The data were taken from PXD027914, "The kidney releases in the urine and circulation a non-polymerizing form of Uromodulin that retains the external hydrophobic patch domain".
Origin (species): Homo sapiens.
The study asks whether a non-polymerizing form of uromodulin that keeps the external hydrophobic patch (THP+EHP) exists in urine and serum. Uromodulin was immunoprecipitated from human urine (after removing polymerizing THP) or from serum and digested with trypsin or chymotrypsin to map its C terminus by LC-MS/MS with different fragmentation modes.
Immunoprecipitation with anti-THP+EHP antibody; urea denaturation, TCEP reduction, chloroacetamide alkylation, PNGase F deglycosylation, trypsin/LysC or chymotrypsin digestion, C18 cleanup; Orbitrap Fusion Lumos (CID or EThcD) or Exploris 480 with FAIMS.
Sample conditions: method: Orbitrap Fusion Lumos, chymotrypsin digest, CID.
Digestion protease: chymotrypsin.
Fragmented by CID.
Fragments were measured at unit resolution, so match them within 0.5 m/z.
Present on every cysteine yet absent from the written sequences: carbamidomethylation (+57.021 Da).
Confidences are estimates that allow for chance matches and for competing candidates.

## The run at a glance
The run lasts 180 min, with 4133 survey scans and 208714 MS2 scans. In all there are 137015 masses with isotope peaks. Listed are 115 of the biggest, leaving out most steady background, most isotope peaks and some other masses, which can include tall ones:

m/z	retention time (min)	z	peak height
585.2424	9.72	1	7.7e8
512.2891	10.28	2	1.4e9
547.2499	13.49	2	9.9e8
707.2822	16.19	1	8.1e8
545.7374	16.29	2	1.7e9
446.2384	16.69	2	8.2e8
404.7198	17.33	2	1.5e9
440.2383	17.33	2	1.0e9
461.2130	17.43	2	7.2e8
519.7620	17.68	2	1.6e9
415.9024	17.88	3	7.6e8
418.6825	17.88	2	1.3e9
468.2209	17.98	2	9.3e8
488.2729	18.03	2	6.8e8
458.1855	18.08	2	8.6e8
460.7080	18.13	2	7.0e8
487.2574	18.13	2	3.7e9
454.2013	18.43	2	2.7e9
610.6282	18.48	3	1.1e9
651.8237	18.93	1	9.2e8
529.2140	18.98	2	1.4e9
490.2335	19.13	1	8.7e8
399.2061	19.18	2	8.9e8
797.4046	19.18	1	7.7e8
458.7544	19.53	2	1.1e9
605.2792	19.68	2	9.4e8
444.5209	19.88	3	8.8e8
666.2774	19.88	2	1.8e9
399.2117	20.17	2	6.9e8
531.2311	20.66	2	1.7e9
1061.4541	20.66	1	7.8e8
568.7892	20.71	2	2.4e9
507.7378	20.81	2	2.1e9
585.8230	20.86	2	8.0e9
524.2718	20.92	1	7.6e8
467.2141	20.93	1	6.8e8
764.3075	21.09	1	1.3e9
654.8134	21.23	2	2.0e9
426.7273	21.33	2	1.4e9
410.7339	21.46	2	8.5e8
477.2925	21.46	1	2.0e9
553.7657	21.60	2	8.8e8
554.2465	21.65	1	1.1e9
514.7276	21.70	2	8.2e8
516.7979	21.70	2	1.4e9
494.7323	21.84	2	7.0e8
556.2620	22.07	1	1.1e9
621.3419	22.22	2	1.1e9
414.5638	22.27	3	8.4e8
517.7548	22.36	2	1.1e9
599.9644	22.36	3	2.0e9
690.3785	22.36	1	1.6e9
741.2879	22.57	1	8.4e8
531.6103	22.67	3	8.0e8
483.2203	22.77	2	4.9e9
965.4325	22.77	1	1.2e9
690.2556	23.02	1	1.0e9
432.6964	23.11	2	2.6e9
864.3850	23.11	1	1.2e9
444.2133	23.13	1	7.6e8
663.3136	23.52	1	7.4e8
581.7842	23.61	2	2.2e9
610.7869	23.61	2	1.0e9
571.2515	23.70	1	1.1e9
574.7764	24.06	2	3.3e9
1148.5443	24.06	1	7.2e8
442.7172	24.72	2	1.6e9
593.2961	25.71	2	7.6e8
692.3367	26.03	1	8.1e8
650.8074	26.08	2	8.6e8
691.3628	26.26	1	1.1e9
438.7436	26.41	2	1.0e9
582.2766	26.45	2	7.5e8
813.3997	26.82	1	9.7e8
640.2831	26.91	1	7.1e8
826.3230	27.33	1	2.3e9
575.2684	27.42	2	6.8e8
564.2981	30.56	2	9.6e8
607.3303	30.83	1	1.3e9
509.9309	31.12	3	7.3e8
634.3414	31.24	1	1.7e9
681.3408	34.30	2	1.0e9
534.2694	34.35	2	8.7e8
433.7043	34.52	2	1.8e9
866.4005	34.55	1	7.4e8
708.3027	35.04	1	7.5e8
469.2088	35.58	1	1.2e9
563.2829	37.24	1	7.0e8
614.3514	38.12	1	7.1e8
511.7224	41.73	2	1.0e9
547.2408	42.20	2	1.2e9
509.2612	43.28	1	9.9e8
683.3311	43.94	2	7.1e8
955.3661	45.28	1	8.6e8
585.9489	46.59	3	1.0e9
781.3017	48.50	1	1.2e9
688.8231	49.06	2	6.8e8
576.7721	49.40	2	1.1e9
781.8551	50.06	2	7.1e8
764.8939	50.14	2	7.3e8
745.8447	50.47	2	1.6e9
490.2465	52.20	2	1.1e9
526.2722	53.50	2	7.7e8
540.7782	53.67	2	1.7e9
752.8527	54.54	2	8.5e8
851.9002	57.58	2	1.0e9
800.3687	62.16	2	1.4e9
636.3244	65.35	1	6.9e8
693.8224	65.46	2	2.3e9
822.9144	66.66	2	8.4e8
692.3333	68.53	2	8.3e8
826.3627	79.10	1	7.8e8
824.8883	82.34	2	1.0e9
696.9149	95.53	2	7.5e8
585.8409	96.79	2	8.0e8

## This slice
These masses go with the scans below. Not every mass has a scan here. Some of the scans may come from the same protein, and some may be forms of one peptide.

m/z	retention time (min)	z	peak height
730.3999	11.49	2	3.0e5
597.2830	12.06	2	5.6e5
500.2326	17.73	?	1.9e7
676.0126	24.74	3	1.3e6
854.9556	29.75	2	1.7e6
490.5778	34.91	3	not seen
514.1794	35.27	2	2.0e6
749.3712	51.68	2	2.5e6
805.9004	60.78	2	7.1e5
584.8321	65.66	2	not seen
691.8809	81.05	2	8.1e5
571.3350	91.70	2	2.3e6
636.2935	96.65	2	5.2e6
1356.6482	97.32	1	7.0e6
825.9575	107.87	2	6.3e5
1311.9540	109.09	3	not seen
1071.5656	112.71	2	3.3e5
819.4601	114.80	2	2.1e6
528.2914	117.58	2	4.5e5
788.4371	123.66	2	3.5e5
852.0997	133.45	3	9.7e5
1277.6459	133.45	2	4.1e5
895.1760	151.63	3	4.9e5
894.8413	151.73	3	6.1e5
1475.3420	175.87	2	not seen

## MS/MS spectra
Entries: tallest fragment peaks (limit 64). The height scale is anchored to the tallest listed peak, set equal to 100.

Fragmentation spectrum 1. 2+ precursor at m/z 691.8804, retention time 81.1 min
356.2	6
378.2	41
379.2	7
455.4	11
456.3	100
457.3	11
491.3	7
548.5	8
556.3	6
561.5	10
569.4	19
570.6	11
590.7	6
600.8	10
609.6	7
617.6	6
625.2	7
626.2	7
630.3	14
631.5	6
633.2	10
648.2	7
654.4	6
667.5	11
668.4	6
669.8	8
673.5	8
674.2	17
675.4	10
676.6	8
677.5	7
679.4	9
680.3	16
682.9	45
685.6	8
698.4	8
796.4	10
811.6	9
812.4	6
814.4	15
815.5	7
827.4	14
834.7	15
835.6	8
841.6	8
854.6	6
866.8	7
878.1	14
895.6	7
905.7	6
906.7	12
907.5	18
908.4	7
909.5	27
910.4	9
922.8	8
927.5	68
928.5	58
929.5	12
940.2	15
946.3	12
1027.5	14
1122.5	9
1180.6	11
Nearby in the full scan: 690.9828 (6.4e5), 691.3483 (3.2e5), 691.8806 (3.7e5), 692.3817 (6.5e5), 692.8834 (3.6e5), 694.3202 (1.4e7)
Ranking:
- ELLVTEELPRPS [0.99]
Protein: Osteoclast-associated immunoglobulin-like receptor (OSCAR, Q8IYS5)
Matched peaks:
456.3 y4
569.4 y5
698.4 y6
827.4 y7
928.5 y8
1027.5 y9
356.2 b3
556.3 b5
814.4 b7
927.5 b8
1180.6 b10
680.3 y6-H2O
667.5 b6-H2O
796.4 b7-H2O
909.5 b8-H2O
682.9 precursor-H2O++
457.3 y4 isotope
815.5 b7 isotope
929.5 y8 isotope

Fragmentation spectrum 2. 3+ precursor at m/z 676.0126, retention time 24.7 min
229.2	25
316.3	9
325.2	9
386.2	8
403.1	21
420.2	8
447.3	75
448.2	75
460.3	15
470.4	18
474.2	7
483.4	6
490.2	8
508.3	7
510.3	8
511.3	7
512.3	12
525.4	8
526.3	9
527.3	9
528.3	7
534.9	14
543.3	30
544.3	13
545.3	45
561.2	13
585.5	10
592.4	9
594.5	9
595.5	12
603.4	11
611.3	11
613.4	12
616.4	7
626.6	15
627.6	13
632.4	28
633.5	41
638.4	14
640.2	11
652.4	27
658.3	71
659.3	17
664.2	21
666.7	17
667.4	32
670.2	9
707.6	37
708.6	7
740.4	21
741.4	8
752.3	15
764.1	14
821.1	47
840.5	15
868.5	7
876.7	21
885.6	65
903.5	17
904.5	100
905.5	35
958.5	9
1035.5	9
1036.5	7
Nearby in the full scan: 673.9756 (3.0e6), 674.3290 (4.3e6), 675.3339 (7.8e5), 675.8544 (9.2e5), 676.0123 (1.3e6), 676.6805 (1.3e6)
Ranking:
- AGKENITEDEAKEVHRSL [0.99]
Protein: BRO1 domain-containing protein BROX (BROX, Q5VW32)
Matched peaks:
512.3 y4
611.3 y5
740.4 y6
868.5 y7
470.4 y8++
534.9 y9++
592.4 y10++
707.6 y12++
764.1 y13++
821.1 y14++
885.6 y15++
633.5 y16+++
652.4 y17+++
386.2 b4
613.4 b6
958.5 b9
904.5 b16++
483.4 b5-NH3
229.2 a3
670.2 precursor-H2O+++
741.4 y6 isotope

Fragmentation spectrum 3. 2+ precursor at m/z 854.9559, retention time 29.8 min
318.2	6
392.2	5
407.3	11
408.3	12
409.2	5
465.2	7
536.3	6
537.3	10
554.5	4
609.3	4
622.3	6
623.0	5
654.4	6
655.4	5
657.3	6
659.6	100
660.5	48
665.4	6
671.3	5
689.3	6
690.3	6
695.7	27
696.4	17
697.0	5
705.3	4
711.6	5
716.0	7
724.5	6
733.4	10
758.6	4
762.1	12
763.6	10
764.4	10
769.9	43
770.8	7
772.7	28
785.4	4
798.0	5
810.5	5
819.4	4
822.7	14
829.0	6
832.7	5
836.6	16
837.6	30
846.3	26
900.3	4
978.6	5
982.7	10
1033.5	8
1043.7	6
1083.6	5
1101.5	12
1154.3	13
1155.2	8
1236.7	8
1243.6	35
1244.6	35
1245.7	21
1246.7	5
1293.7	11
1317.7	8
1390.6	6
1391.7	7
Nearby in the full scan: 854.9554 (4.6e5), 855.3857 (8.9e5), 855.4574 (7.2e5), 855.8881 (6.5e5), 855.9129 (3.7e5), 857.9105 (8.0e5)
Ranking:
- GETKGPGPTVKPSGHLF [0.90]
Protein: BRO1 domain-containing protein BROX (BROX, Q5VW32)
Matched peaks:
657.3 y6
785.4 y7
711.6 y14++
762.1 y15++
724.5 b8
772.7 b16++
609.3 b7-H2O
696.4 a8
1293.7 y13 or b14
846.3 precursor-H2O++

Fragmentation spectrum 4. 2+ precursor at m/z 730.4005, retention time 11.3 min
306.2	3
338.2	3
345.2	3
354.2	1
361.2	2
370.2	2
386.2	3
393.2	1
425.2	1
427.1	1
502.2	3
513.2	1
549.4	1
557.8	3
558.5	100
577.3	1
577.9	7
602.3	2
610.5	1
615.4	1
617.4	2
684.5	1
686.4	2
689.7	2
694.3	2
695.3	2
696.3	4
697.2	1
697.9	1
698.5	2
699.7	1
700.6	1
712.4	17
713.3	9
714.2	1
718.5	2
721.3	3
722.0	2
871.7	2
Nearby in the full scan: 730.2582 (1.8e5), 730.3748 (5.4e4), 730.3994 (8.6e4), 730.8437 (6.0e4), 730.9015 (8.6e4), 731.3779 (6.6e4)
Ranking: no peptide assigned

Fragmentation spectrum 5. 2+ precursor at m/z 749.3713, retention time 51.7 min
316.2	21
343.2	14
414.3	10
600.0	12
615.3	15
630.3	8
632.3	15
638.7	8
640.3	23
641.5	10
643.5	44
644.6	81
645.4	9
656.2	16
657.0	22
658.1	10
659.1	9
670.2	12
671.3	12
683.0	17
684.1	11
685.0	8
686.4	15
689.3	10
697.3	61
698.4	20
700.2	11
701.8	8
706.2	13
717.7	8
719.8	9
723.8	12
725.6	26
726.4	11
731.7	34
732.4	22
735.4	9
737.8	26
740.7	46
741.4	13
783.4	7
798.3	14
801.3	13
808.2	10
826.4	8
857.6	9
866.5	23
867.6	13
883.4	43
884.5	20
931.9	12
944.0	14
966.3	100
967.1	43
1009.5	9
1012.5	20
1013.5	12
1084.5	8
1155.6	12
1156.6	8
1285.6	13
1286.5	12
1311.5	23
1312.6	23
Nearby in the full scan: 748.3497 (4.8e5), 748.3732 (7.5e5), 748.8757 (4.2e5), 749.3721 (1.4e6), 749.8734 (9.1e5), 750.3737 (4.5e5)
Ranking:
- VISWEGEGPEARPA [0.99]
Protein: Osteoclast-associated immunoglobulin-like receptor (OSCAR, Q8IYS5)
Matched peaks:
343.2 y3
414.3 y4
640.3 y6
697.3 y7
826.4 y8
883.4 y9
1012.5 y10
600.0 y11++
1285.6 y12
643.5 y12++
615.3 b5
801.3 b7
1084.5 b10
1155.6 b11
1311.5 b12
783.4 b7-H2O
740.7 precursor-H2O++
641.5 y6 isotope
698.4 y7 isotope
884.5 y9 isotope
1013.5 y10 isotope
1156.6 b11 isotope
1286.5 y12 isotope
1312.6 b12 isotope

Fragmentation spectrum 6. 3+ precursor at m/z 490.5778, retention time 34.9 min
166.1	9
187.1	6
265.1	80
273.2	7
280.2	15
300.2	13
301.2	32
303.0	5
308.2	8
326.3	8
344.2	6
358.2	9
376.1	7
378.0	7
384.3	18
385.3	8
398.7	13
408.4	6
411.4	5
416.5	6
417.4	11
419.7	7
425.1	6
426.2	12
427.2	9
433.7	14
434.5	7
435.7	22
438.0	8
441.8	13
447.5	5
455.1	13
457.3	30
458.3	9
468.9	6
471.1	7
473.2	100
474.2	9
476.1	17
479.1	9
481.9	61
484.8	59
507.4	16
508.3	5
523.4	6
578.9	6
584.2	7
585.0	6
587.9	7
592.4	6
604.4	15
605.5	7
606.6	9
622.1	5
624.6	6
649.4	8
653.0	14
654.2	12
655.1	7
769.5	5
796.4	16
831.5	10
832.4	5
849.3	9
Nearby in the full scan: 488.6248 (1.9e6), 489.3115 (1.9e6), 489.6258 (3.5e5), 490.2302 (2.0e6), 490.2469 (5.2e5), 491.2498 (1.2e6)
Ranking:
- TGKVHEDVFPGHF [0.99]
Protein: Protocadherin Fat 2 (FAT2, Q9NYQ8)
Matched peaks:
166.1 y1
457.3 y4
604.4 y5
592.4 y10++
438.0 y11+++
523.4 b5
384.3 b7++
433.7 b8++
507.4 b9++
584.2 b11++
653.0 b12++
435.7 b12+++
358.2 a4
484.8 precursor-H2O+++
458.3 y4 isotope
605.5 y5 isotope

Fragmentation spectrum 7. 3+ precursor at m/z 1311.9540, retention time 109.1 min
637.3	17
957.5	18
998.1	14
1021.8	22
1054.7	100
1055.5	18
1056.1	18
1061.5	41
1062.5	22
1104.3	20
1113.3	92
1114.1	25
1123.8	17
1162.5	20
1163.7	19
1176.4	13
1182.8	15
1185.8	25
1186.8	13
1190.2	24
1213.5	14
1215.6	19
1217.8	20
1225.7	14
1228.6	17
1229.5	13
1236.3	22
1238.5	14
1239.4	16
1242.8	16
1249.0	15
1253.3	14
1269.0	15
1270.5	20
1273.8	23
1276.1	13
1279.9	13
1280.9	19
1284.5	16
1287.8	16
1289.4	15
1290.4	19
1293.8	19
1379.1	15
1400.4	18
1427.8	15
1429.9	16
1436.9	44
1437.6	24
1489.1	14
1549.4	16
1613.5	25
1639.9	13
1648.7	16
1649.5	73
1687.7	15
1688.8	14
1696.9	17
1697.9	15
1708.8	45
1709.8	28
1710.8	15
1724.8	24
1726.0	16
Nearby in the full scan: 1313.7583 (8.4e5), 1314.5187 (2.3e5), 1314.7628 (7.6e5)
Ranking:
- VISWEGEGPEARPASSAPGM[Oxidation]QAPGPPPSDPGAQAPSLSSF at M+1 [0.70]
- VISWEGEGPEARPASSAP[Oxidation]GMQAPGPPPSDPGAQAPSLSSF at M+1 [0.15]
- something unlisted [0.15]
The peaks do not settle the modification site.
Protein: Osteoclast-associated immunoglobulin-like receptor (OSCAR, Q8IYS5)
Matched peaks under the best match:
637.3 y6
1061.5 y11
1176.4 y12
1708.8 y18
1113.3 b22++
1190.2 b24++
1238.5 b25++
1379.1 b28++
1436.9 b29++
1549.4 b32++
1613.5 b33++
1648.7 b34++
1104.3 b22-H2O++
1427.8 b29-H2O++
1639.9 b34-H2O++
1724.8 b17 or y36++
1062.5 y11 isotope
1709.8 y18 isotope

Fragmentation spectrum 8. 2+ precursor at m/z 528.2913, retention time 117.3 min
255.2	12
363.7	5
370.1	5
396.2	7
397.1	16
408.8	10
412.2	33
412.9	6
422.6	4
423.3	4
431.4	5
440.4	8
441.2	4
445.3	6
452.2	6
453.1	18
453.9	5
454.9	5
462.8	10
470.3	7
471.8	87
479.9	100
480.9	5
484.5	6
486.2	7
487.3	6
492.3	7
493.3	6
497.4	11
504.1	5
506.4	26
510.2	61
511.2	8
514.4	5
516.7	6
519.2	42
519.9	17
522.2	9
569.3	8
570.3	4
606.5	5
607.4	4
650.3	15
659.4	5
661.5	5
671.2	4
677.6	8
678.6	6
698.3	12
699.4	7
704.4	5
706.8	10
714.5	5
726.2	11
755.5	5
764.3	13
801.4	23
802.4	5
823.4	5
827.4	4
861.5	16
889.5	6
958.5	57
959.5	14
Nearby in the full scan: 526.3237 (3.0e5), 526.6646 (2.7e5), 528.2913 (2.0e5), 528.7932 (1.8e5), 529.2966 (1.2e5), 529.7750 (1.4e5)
Ranking:
- LDQNDLKPL [0.95]
Protein: Protocadherin Fat 2 (FAT2, Q9NYQ8)
Matched peaks:
470.3 y4
471.8 y8++
453.1 b4-H2O
569.3 b5-NH3
462.8 b8++ or y8-H2O++
519.2 precursor-H2O++
453.9 b4-H2O isotope

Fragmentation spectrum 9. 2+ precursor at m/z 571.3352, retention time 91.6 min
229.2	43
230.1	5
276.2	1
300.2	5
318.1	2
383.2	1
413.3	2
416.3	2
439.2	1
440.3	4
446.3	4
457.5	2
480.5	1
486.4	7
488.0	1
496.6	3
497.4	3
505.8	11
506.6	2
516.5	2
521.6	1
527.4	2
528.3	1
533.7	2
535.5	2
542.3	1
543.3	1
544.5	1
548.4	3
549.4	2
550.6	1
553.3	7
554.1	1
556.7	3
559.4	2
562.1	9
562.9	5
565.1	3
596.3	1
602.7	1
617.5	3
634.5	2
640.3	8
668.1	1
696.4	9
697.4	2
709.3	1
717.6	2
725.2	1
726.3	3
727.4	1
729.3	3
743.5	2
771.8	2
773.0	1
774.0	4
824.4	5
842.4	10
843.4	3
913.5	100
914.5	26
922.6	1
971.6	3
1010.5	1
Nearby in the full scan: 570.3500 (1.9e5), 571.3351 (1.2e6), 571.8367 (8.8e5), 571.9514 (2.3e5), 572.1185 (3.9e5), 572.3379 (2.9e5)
Ranking:
- GLFKPGEIAPL [0.99]
Protein: Osteoclast-associated immunoglobulin-like receptor (OSCAR, Q8IYS5)
Matched peaks:
229.2 y2
413.3 y4
696.4 y7
971.6 y9
486.4 y9++
318.1 b3
446.3 b4
729.3 b7
842.4 b8
913.5 b9
505.8 b10++
562.1 precursor-H2O++
697.4 y7 isotope
843.4 b8 isotope
914.5 b9 isotope

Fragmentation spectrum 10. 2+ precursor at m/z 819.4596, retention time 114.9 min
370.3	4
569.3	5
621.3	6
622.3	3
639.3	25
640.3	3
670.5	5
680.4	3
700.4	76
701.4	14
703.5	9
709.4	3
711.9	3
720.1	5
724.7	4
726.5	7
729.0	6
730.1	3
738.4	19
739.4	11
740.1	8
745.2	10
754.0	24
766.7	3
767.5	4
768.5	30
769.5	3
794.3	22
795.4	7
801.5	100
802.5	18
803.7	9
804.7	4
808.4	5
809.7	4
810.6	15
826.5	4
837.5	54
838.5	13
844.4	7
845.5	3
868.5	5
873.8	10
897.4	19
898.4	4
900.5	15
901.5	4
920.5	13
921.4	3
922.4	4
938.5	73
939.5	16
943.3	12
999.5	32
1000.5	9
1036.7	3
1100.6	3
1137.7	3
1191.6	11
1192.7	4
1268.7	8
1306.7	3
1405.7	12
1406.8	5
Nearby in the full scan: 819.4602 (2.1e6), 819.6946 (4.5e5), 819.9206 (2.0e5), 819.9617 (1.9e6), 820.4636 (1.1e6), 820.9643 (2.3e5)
Ranking:
- LGAQPATVVTPGVN[Deamidated]VTL [0.95]
Protein: Osteoclast-associated immunoglobulin-like receptor (OSCAR, Q8IYS5)
Matched peaks:
700.4 y7
801.5 y8
900.5 y9
999.5 y10
1100.6 y11
1268.7 y13
370.3 b4
639.3 b7
738.4 b8
837.5 b9
938.5 b10
1191.6 b13
1306.7 b14
1405.7 b15
621.3 b7-H2O
920.5 b10-H2O
810.6 precursor-H2O++
640.3 b7 isotope
701.4 y7 isotope
739.4 b8 isotope
802.5 y8 isotope
838.5 b9 isotope
901.5 y9 isotope
939.5 b10 isotope
1000.5 y10 isotope
1192.7 b13 isotope
1406.8 b15 isotope

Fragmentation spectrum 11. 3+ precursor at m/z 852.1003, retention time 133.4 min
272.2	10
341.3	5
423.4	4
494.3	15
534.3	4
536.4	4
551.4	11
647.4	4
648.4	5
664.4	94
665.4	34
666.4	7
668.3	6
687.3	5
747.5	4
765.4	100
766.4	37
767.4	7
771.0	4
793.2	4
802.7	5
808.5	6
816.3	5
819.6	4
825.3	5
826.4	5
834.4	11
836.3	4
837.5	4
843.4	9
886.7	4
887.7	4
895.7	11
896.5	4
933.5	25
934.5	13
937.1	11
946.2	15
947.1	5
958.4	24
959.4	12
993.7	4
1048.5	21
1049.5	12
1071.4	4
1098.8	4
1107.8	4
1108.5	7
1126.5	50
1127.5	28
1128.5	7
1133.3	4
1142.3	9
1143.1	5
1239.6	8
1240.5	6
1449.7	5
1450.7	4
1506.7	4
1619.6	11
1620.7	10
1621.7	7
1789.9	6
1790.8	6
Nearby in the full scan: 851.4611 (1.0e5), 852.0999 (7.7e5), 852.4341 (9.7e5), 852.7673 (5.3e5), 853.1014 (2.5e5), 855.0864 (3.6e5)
Ranking:
- VLQPLLPQTQDSWDPAPPPSDPGV [0.90]
Protein: Osteoclast-associated immunoglobulin-like receptor (OSCAR, Q8IYS5)
Matched peaks:
272.2 y3
668.3 y7
765.4 y8
836.3 y9
933.5 y10
1048.5 y11
341.3 b3
551.4 b5
664.4 b6
1506.7 b13
1789.9 b16
895.7 b16++
1142.3 b21++
747.5 y8-H2O
937.1 y18-H2O++
534.3 b5-NH3
647.4 b6-NH3
665.4 b6 isotope
766.4 y8 isotope
934.5 y10 isotope
1049.5 y11 isotope
1790.8 b16 isotope

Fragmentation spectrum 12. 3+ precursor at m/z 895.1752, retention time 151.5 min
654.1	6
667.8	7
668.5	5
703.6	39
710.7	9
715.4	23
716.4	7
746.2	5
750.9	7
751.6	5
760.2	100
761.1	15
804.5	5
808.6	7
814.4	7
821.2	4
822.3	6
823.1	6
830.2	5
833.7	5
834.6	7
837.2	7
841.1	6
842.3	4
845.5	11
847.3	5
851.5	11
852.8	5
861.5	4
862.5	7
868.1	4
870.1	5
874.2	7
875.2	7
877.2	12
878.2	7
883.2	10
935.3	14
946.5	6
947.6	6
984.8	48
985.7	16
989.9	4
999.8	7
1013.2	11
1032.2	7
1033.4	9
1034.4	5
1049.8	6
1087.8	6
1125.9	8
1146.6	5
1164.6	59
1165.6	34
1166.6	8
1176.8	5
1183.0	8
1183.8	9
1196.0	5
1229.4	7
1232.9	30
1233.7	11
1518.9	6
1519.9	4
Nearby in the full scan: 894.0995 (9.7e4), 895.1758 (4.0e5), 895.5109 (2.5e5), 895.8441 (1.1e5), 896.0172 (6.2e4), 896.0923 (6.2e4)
Ranking:
- LVTEELPRPSLVALPGPVVGPGAN[Deamidated]VSL at M+1 [0.65]
- something unlisted [0.35]
Protein: Osteoclast-associated immunoglobulin-like receptor (OSCAR, Q8IYS5), if the peptide is right
Matched peaks:
715.4 y8
814.4 y9
1164.6 y13
703.6 b13++
1518.9 b14
760.2 b14++
808.6 b15++
935.3 b18++
984.8 b19++
1013.2 b20++
1232.9 b25++
716.4 y8 isotope
1165.6 y13 isotope
1519.9 b14 isotope

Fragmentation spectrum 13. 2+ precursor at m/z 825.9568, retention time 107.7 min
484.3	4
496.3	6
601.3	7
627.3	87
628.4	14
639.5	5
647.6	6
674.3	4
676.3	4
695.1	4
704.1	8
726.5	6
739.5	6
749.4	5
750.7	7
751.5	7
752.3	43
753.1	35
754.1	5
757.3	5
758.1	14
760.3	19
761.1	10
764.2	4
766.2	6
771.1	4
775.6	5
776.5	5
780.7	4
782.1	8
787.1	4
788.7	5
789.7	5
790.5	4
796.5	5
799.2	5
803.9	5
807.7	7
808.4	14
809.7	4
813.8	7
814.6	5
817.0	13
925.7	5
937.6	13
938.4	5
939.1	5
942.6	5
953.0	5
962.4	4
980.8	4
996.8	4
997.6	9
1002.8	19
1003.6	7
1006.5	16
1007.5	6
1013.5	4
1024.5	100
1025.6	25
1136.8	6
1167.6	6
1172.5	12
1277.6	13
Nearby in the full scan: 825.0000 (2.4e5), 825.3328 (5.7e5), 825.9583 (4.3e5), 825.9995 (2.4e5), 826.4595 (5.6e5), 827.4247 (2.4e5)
Ranking:
- EVRVPQDTVPGVELL [0.99]
Protein: Protocadherin Fat 2 (FAT2, Q9NYQ8)
Matched peaks:
627.3 y6
726.5 y7
942.6 y9
1167.6 y11
484.3 b4
1024.5 b9
1277.6 b12
704.1 b13++
760.3 b14++
1006.5 b9-H2O
817.0 precursor-H2O++
628.4 y6 isotope
1025.6 b9 isotope

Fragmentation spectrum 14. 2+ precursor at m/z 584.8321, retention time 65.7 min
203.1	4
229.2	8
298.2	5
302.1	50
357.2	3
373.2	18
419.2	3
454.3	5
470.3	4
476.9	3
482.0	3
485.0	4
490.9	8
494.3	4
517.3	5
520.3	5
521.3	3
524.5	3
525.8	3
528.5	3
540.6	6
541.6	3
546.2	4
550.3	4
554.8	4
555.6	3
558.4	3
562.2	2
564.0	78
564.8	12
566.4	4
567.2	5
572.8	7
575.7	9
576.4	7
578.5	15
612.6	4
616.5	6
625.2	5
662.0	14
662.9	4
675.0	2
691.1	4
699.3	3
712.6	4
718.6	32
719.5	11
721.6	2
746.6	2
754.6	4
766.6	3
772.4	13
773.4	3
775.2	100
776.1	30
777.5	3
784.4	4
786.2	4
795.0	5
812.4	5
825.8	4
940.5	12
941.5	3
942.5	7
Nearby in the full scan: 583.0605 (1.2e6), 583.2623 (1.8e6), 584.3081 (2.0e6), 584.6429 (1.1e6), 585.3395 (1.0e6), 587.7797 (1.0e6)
Ranking:
- ILDQNDLKPL [0.40]
- LLM[Oxidation]MHGLKPL [0.30]
- something unlisted [0.30]
More than one peptide fits the precursor and some of the fragments.
Protein: Protocadherin Fat 2 (FAT2, Q9NYQ8), if the peptide is right
Matched peaks under the best match:
229.2 y2
357.2 y3
942.5 y8
812.4 b7
940.5 b8
566.4 b5-H2O
575.7 precursor-H2O++
941.5 b8 isotope

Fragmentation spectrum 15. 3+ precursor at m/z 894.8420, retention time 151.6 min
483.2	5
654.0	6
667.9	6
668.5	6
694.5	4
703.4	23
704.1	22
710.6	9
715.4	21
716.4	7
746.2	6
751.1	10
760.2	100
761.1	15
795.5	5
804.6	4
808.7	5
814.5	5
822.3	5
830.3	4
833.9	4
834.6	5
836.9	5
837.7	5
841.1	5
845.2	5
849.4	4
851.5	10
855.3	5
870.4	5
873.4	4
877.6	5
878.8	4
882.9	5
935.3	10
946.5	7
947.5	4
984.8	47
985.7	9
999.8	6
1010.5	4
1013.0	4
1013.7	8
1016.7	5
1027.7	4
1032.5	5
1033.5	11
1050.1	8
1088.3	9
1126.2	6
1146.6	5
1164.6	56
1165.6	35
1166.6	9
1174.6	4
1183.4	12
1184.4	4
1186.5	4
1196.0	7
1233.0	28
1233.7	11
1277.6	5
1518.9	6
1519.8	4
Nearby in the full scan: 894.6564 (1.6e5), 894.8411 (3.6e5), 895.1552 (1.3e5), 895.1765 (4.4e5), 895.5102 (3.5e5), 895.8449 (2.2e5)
Ranking:
- LVTEELPRPSLVALPGPVVGPGAN[Deamidated]VSL [0.70]
- something unlisted [0.30]
Protein: Osteoclast-associated immunoglobulin-like receptor (OSCAR, Q8IYS5), if the peptide is right
Matched peaks:
715.4 y8
814.5 y9
1010.5 y11
1164.6 y13
1277.6 y14
999.8 y21++
703.4 b13++
1518.9 b14
760.2 b14++
808.7 b15++
836.9 b16++
935.3 b18++
984.8 b19++
1183.4 b24++
1233.0 b25++
751.1 b14-H2O++
716.4 y8 isotope
1165.6 y13 isotope
1519.8 b14 isotope

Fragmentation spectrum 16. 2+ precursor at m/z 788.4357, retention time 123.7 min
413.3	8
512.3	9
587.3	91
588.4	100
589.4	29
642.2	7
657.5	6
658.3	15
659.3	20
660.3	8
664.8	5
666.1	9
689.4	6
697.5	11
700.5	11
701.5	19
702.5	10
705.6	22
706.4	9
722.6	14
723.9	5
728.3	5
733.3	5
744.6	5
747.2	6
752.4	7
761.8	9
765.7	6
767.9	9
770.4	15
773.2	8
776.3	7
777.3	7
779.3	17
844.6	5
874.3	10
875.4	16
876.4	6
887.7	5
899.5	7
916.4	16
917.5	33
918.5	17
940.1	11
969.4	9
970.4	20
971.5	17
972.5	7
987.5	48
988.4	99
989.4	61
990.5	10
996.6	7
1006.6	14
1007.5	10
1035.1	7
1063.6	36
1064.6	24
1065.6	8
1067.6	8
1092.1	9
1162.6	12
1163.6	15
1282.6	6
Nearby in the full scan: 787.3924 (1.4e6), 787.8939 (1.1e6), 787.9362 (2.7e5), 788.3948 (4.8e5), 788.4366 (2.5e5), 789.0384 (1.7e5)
Ranking:
- EVAIVGPIHPGMELL at M+1 [0.99]
Protein: Protocadherin Fat 2 (FAT2, Q9NYQ8)
Matched peaks:
659.3 y6
1006.6 y9
1063.6 y10
1162.6 y11
413.3 b4
512.3 b5
916.4 b9
664.8 y13-H2O++
660.3 y6 isotope
1007.5 y9 isotope
1064.6 y10 isotope

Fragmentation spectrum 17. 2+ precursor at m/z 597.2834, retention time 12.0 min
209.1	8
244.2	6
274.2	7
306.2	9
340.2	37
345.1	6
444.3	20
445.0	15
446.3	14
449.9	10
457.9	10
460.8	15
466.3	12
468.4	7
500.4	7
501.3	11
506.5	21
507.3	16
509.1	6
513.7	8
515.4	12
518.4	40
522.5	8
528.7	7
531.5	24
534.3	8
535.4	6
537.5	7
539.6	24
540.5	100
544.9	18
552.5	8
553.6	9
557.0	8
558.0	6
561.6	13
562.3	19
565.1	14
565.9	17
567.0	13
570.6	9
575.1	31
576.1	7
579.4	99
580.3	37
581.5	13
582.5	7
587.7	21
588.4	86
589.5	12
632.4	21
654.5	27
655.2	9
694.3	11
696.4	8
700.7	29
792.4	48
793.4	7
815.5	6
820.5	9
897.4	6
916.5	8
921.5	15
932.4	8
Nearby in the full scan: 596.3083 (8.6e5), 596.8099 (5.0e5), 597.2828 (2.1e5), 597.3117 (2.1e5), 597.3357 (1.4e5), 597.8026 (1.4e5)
Ranking:
- ASDKCGEAIRS [0.99]
Protein: BRO1 domain-containing protein BROX (BROX, Q5VW32)
Matched peaks:
446.3 y4
632.4 y6
792.4 y7
460.8 y8++
518.4 y9++
274.2 b3
562.3 b5
932.4 b9
544.9 b10++
244.2 y2-H2O
534.3 a5
588.4 precursor-H2O++
793.4 y7 isotope

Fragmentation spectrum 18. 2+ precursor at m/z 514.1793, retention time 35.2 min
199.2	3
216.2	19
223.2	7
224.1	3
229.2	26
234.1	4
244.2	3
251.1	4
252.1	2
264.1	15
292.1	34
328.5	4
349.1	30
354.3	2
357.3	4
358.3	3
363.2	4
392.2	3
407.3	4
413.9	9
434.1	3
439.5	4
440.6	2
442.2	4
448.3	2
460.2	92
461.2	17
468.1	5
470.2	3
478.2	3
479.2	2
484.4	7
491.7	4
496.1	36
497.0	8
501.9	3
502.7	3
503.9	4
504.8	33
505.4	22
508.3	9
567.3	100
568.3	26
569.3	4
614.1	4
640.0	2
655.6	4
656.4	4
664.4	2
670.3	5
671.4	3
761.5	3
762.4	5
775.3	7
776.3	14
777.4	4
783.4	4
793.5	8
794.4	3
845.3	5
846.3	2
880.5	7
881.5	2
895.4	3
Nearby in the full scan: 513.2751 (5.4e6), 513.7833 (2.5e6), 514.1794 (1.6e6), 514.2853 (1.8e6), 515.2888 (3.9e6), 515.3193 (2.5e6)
Ranking: no reliable match

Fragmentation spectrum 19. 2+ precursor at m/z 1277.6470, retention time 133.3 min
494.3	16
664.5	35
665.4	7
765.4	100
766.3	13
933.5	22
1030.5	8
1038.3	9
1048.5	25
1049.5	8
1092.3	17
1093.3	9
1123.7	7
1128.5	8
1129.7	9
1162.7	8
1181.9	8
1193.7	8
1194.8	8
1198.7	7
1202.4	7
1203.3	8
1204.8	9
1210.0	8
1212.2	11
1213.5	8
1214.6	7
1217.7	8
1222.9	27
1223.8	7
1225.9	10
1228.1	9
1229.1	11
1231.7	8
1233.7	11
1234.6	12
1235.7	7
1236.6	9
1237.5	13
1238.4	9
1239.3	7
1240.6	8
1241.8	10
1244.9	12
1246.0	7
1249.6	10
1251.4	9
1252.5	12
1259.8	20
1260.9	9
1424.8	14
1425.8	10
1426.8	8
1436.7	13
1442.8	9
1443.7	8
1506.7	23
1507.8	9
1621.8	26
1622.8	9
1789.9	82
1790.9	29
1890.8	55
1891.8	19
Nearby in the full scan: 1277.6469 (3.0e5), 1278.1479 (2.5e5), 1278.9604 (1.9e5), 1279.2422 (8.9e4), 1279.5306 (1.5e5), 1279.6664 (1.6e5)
Same neutral mass as scan 11, at another charge and at about the same time. Recurring here: that scan's b6, b13, b16, y8, y10 and y11.
Ranking:
- VLQPLLPQTQDSWDPAPPPSDPGV [0.90]
Protein: Osteoclast-associated immunoglobulin-like receptor (OSCAR, Q8IYS5)
Matched peaks:
765.4 y8
933.5 y10
1048.5 y11
1234.6 y12
1436.7 y14
1890.8 y18
664.5 b6
1233.7 b11
1506.7 b13
1621.8 b14
1789.9 b16
1030.5 y11-H2O
665.4 b6 isotope
766.3 y8 isotope
1049.5 y11 isotope
1235.7 y12 isotope
1507.8 b13 isotope
1622.8 b14 isotope
1790.9 b16 isotope
1891.8 y18 isotope

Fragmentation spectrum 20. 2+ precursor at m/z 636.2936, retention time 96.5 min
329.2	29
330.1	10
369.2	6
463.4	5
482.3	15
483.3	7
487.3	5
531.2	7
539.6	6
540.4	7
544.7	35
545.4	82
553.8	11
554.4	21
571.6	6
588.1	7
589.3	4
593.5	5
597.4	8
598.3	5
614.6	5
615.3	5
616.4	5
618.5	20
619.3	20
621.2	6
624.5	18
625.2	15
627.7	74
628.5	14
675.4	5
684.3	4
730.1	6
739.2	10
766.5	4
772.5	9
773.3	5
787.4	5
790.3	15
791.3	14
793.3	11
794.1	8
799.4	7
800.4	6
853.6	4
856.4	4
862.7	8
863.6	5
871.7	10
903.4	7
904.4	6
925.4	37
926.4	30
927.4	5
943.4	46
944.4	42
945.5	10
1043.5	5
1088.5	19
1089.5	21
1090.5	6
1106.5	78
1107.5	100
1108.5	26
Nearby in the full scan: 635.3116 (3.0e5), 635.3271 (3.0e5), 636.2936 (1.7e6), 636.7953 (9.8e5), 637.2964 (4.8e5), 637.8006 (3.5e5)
Ranking:
- TPAVLDSDGSYF [0.60]
- TAPVLDSDGSYF [0.40]
More than one peptide fits the precursor and some of the fragments.
Matched peaks under the best match:
329.2 y2
588.1 y5
675.4 y6
790.3 y7
903.4 y8
369.2 b4
482.3 b5
597.4 b6
684.3 b7
799.4 b8
856.4 b9
943.4 b10
1106.5 b11
925.4 b10-H2O
1088.5 b11-H2O
627.7 precursor-H2O++

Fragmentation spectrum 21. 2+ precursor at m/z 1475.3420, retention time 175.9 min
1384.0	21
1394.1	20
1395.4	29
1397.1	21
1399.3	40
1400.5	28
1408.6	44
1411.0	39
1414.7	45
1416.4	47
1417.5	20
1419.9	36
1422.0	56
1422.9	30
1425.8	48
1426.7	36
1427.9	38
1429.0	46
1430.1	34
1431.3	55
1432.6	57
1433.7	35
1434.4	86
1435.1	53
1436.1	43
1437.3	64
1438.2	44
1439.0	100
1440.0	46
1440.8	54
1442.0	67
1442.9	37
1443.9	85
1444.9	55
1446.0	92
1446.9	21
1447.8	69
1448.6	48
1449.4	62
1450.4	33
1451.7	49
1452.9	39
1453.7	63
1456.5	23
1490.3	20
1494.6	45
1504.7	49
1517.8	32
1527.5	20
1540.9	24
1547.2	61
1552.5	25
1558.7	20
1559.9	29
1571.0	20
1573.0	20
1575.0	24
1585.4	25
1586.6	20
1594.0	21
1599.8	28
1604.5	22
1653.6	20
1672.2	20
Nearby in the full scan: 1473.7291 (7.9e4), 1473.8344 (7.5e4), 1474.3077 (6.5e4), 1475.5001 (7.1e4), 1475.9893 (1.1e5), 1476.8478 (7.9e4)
Ranking: unassigned

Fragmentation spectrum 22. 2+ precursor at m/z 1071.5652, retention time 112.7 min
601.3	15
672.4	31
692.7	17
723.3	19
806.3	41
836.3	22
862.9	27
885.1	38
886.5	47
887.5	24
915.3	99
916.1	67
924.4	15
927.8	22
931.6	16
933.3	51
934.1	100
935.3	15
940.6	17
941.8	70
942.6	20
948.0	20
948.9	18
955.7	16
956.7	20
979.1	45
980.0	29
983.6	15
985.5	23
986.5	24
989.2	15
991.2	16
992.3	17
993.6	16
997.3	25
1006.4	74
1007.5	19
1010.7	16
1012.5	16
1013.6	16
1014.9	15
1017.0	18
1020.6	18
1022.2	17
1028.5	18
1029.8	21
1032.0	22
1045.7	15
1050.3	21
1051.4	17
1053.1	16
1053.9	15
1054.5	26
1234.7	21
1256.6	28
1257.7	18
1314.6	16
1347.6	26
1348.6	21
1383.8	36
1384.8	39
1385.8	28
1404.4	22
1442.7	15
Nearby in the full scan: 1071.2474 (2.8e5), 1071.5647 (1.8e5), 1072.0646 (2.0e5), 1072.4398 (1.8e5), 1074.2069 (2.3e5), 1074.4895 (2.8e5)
Ranking:
- VIQCQAEAQEVTIARAIEL [0.99]
Protein: BRO1 domain-containing protein BROX (BROX, Q5VW32)
Matched peaks:
672.4 y6
886.5 y8
985.5 y9
1442.7 y13
1022.2 y18++
1028.5 b9
1256.6 b11
885.1 b16++
941.8 b17++
601.3 y5 or a5
887.5 y8 isotope
1257.7 b11 isotope

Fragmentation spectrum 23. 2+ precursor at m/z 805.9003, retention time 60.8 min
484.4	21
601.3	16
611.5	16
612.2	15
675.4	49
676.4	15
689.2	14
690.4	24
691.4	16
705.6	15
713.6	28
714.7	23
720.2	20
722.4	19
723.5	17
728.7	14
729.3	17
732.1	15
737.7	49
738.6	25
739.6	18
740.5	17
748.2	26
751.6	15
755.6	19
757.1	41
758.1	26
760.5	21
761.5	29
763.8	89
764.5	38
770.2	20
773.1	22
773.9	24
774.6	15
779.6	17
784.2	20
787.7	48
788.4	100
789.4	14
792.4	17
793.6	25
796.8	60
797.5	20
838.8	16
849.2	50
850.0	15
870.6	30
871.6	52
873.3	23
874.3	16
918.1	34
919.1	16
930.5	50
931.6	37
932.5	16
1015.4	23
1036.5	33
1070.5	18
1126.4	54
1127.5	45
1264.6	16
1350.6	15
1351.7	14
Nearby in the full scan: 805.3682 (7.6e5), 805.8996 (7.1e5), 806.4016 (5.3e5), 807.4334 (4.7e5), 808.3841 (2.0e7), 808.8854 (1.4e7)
Ranking:
- FINSLDESTQESKL [0.90]
Protein: BRO1 domain-containing protein BROX (BROX, Q5VW32)
Matched peaks:
705.6 y6
792.4 y7
1036.5 y9
1350.6 y12
690.4 b6
1264.6 b11
796.8 precursor-H2O++

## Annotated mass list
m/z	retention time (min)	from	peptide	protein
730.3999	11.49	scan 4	not assigned	-
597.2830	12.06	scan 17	ASDKCGEAIRS	BROX
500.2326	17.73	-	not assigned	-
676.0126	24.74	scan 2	AGKENITEDEAKEVHRSL	BROX
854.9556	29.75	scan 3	GETKGPGPTVKPSGHLF	BROX
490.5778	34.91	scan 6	TGKVHEDVFPGHF	FAT2
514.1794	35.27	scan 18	not assigned	-
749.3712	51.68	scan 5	VISWEGEGPEARPA	OSCAR
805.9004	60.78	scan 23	FINSLDESTQESKL	BROX
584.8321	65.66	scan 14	ILDQNDLKPL (only a guess)	FAT2, if the peptide is right
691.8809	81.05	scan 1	ELLVTEELPRPS	OSCAR
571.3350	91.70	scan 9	GLFKPGEIAPL	OSCAR
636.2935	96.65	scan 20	TPAVLDSDGSYF (uncertain)	-
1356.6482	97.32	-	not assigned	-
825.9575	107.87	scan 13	EVRVPQDTVPGVELL	FAT2
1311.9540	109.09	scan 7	VISWEGEGPEARPASSAPGM[Oxidation]QAPGPPPSDPGAQAPSLSSF at M+1 (site uncertain)	OSCAR
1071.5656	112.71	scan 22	VIQCQAEAQEVTIARAIEL	BROX
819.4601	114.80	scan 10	LGAQPATVVTPGVN[Deamidated]VTL	OSCAR
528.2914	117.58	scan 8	LDQNDLKPL	FAT2
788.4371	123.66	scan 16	EVAIVGPIHPGMELL at M+1	FAT2
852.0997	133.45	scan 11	VLQPLLPQTQDSWDPAPPPSDPGV	OSCAR
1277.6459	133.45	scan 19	VLQPLLPQTQDSWDPAPPPSDPGV	OSCAR
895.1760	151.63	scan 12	LVTEELPRPSLVALPGPVVGPGAN[Deamidated]VSL at M+1 (uncertain)	OSCAR, if the peptide is right
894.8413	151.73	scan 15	LVTEELPRPSLVALPGPVVGPGAN[Deamidated]VSL (uncertain)	OSCAR, if the peptide is right
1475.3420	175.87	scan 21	not assigned	-

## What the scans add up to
- Scans 1, 5, 7, 9, 10, 11 and 19: 6 peptides of Osteoclast-associated immunoglobulin-like receptor (OSCAR, Q8IYS5). These scans cover residues 35-51, 63-73, 120-131, 214-253 and 259-282 of its 282 residues. Scans 12 and 15 may belong here too.
- Scans 2, 3, 17, 22 and 23: 5 peptides of BRO1 domain-containing protein BROX (BROX, Q5VW32). These scans cover residues 71-84, 130-147, 184-202, 263-273 and 292-308 of its 411 residues.
- Scans 6, 8, 13 and 16: 4 peptides of Protocadherin Fat 2 (FAT2, Q9NYQ8). These scans cover residues 139-147, 1454-1468, 1878-1892 and 3017-3029 of its 4349 residues. Scan 14 may belong here too.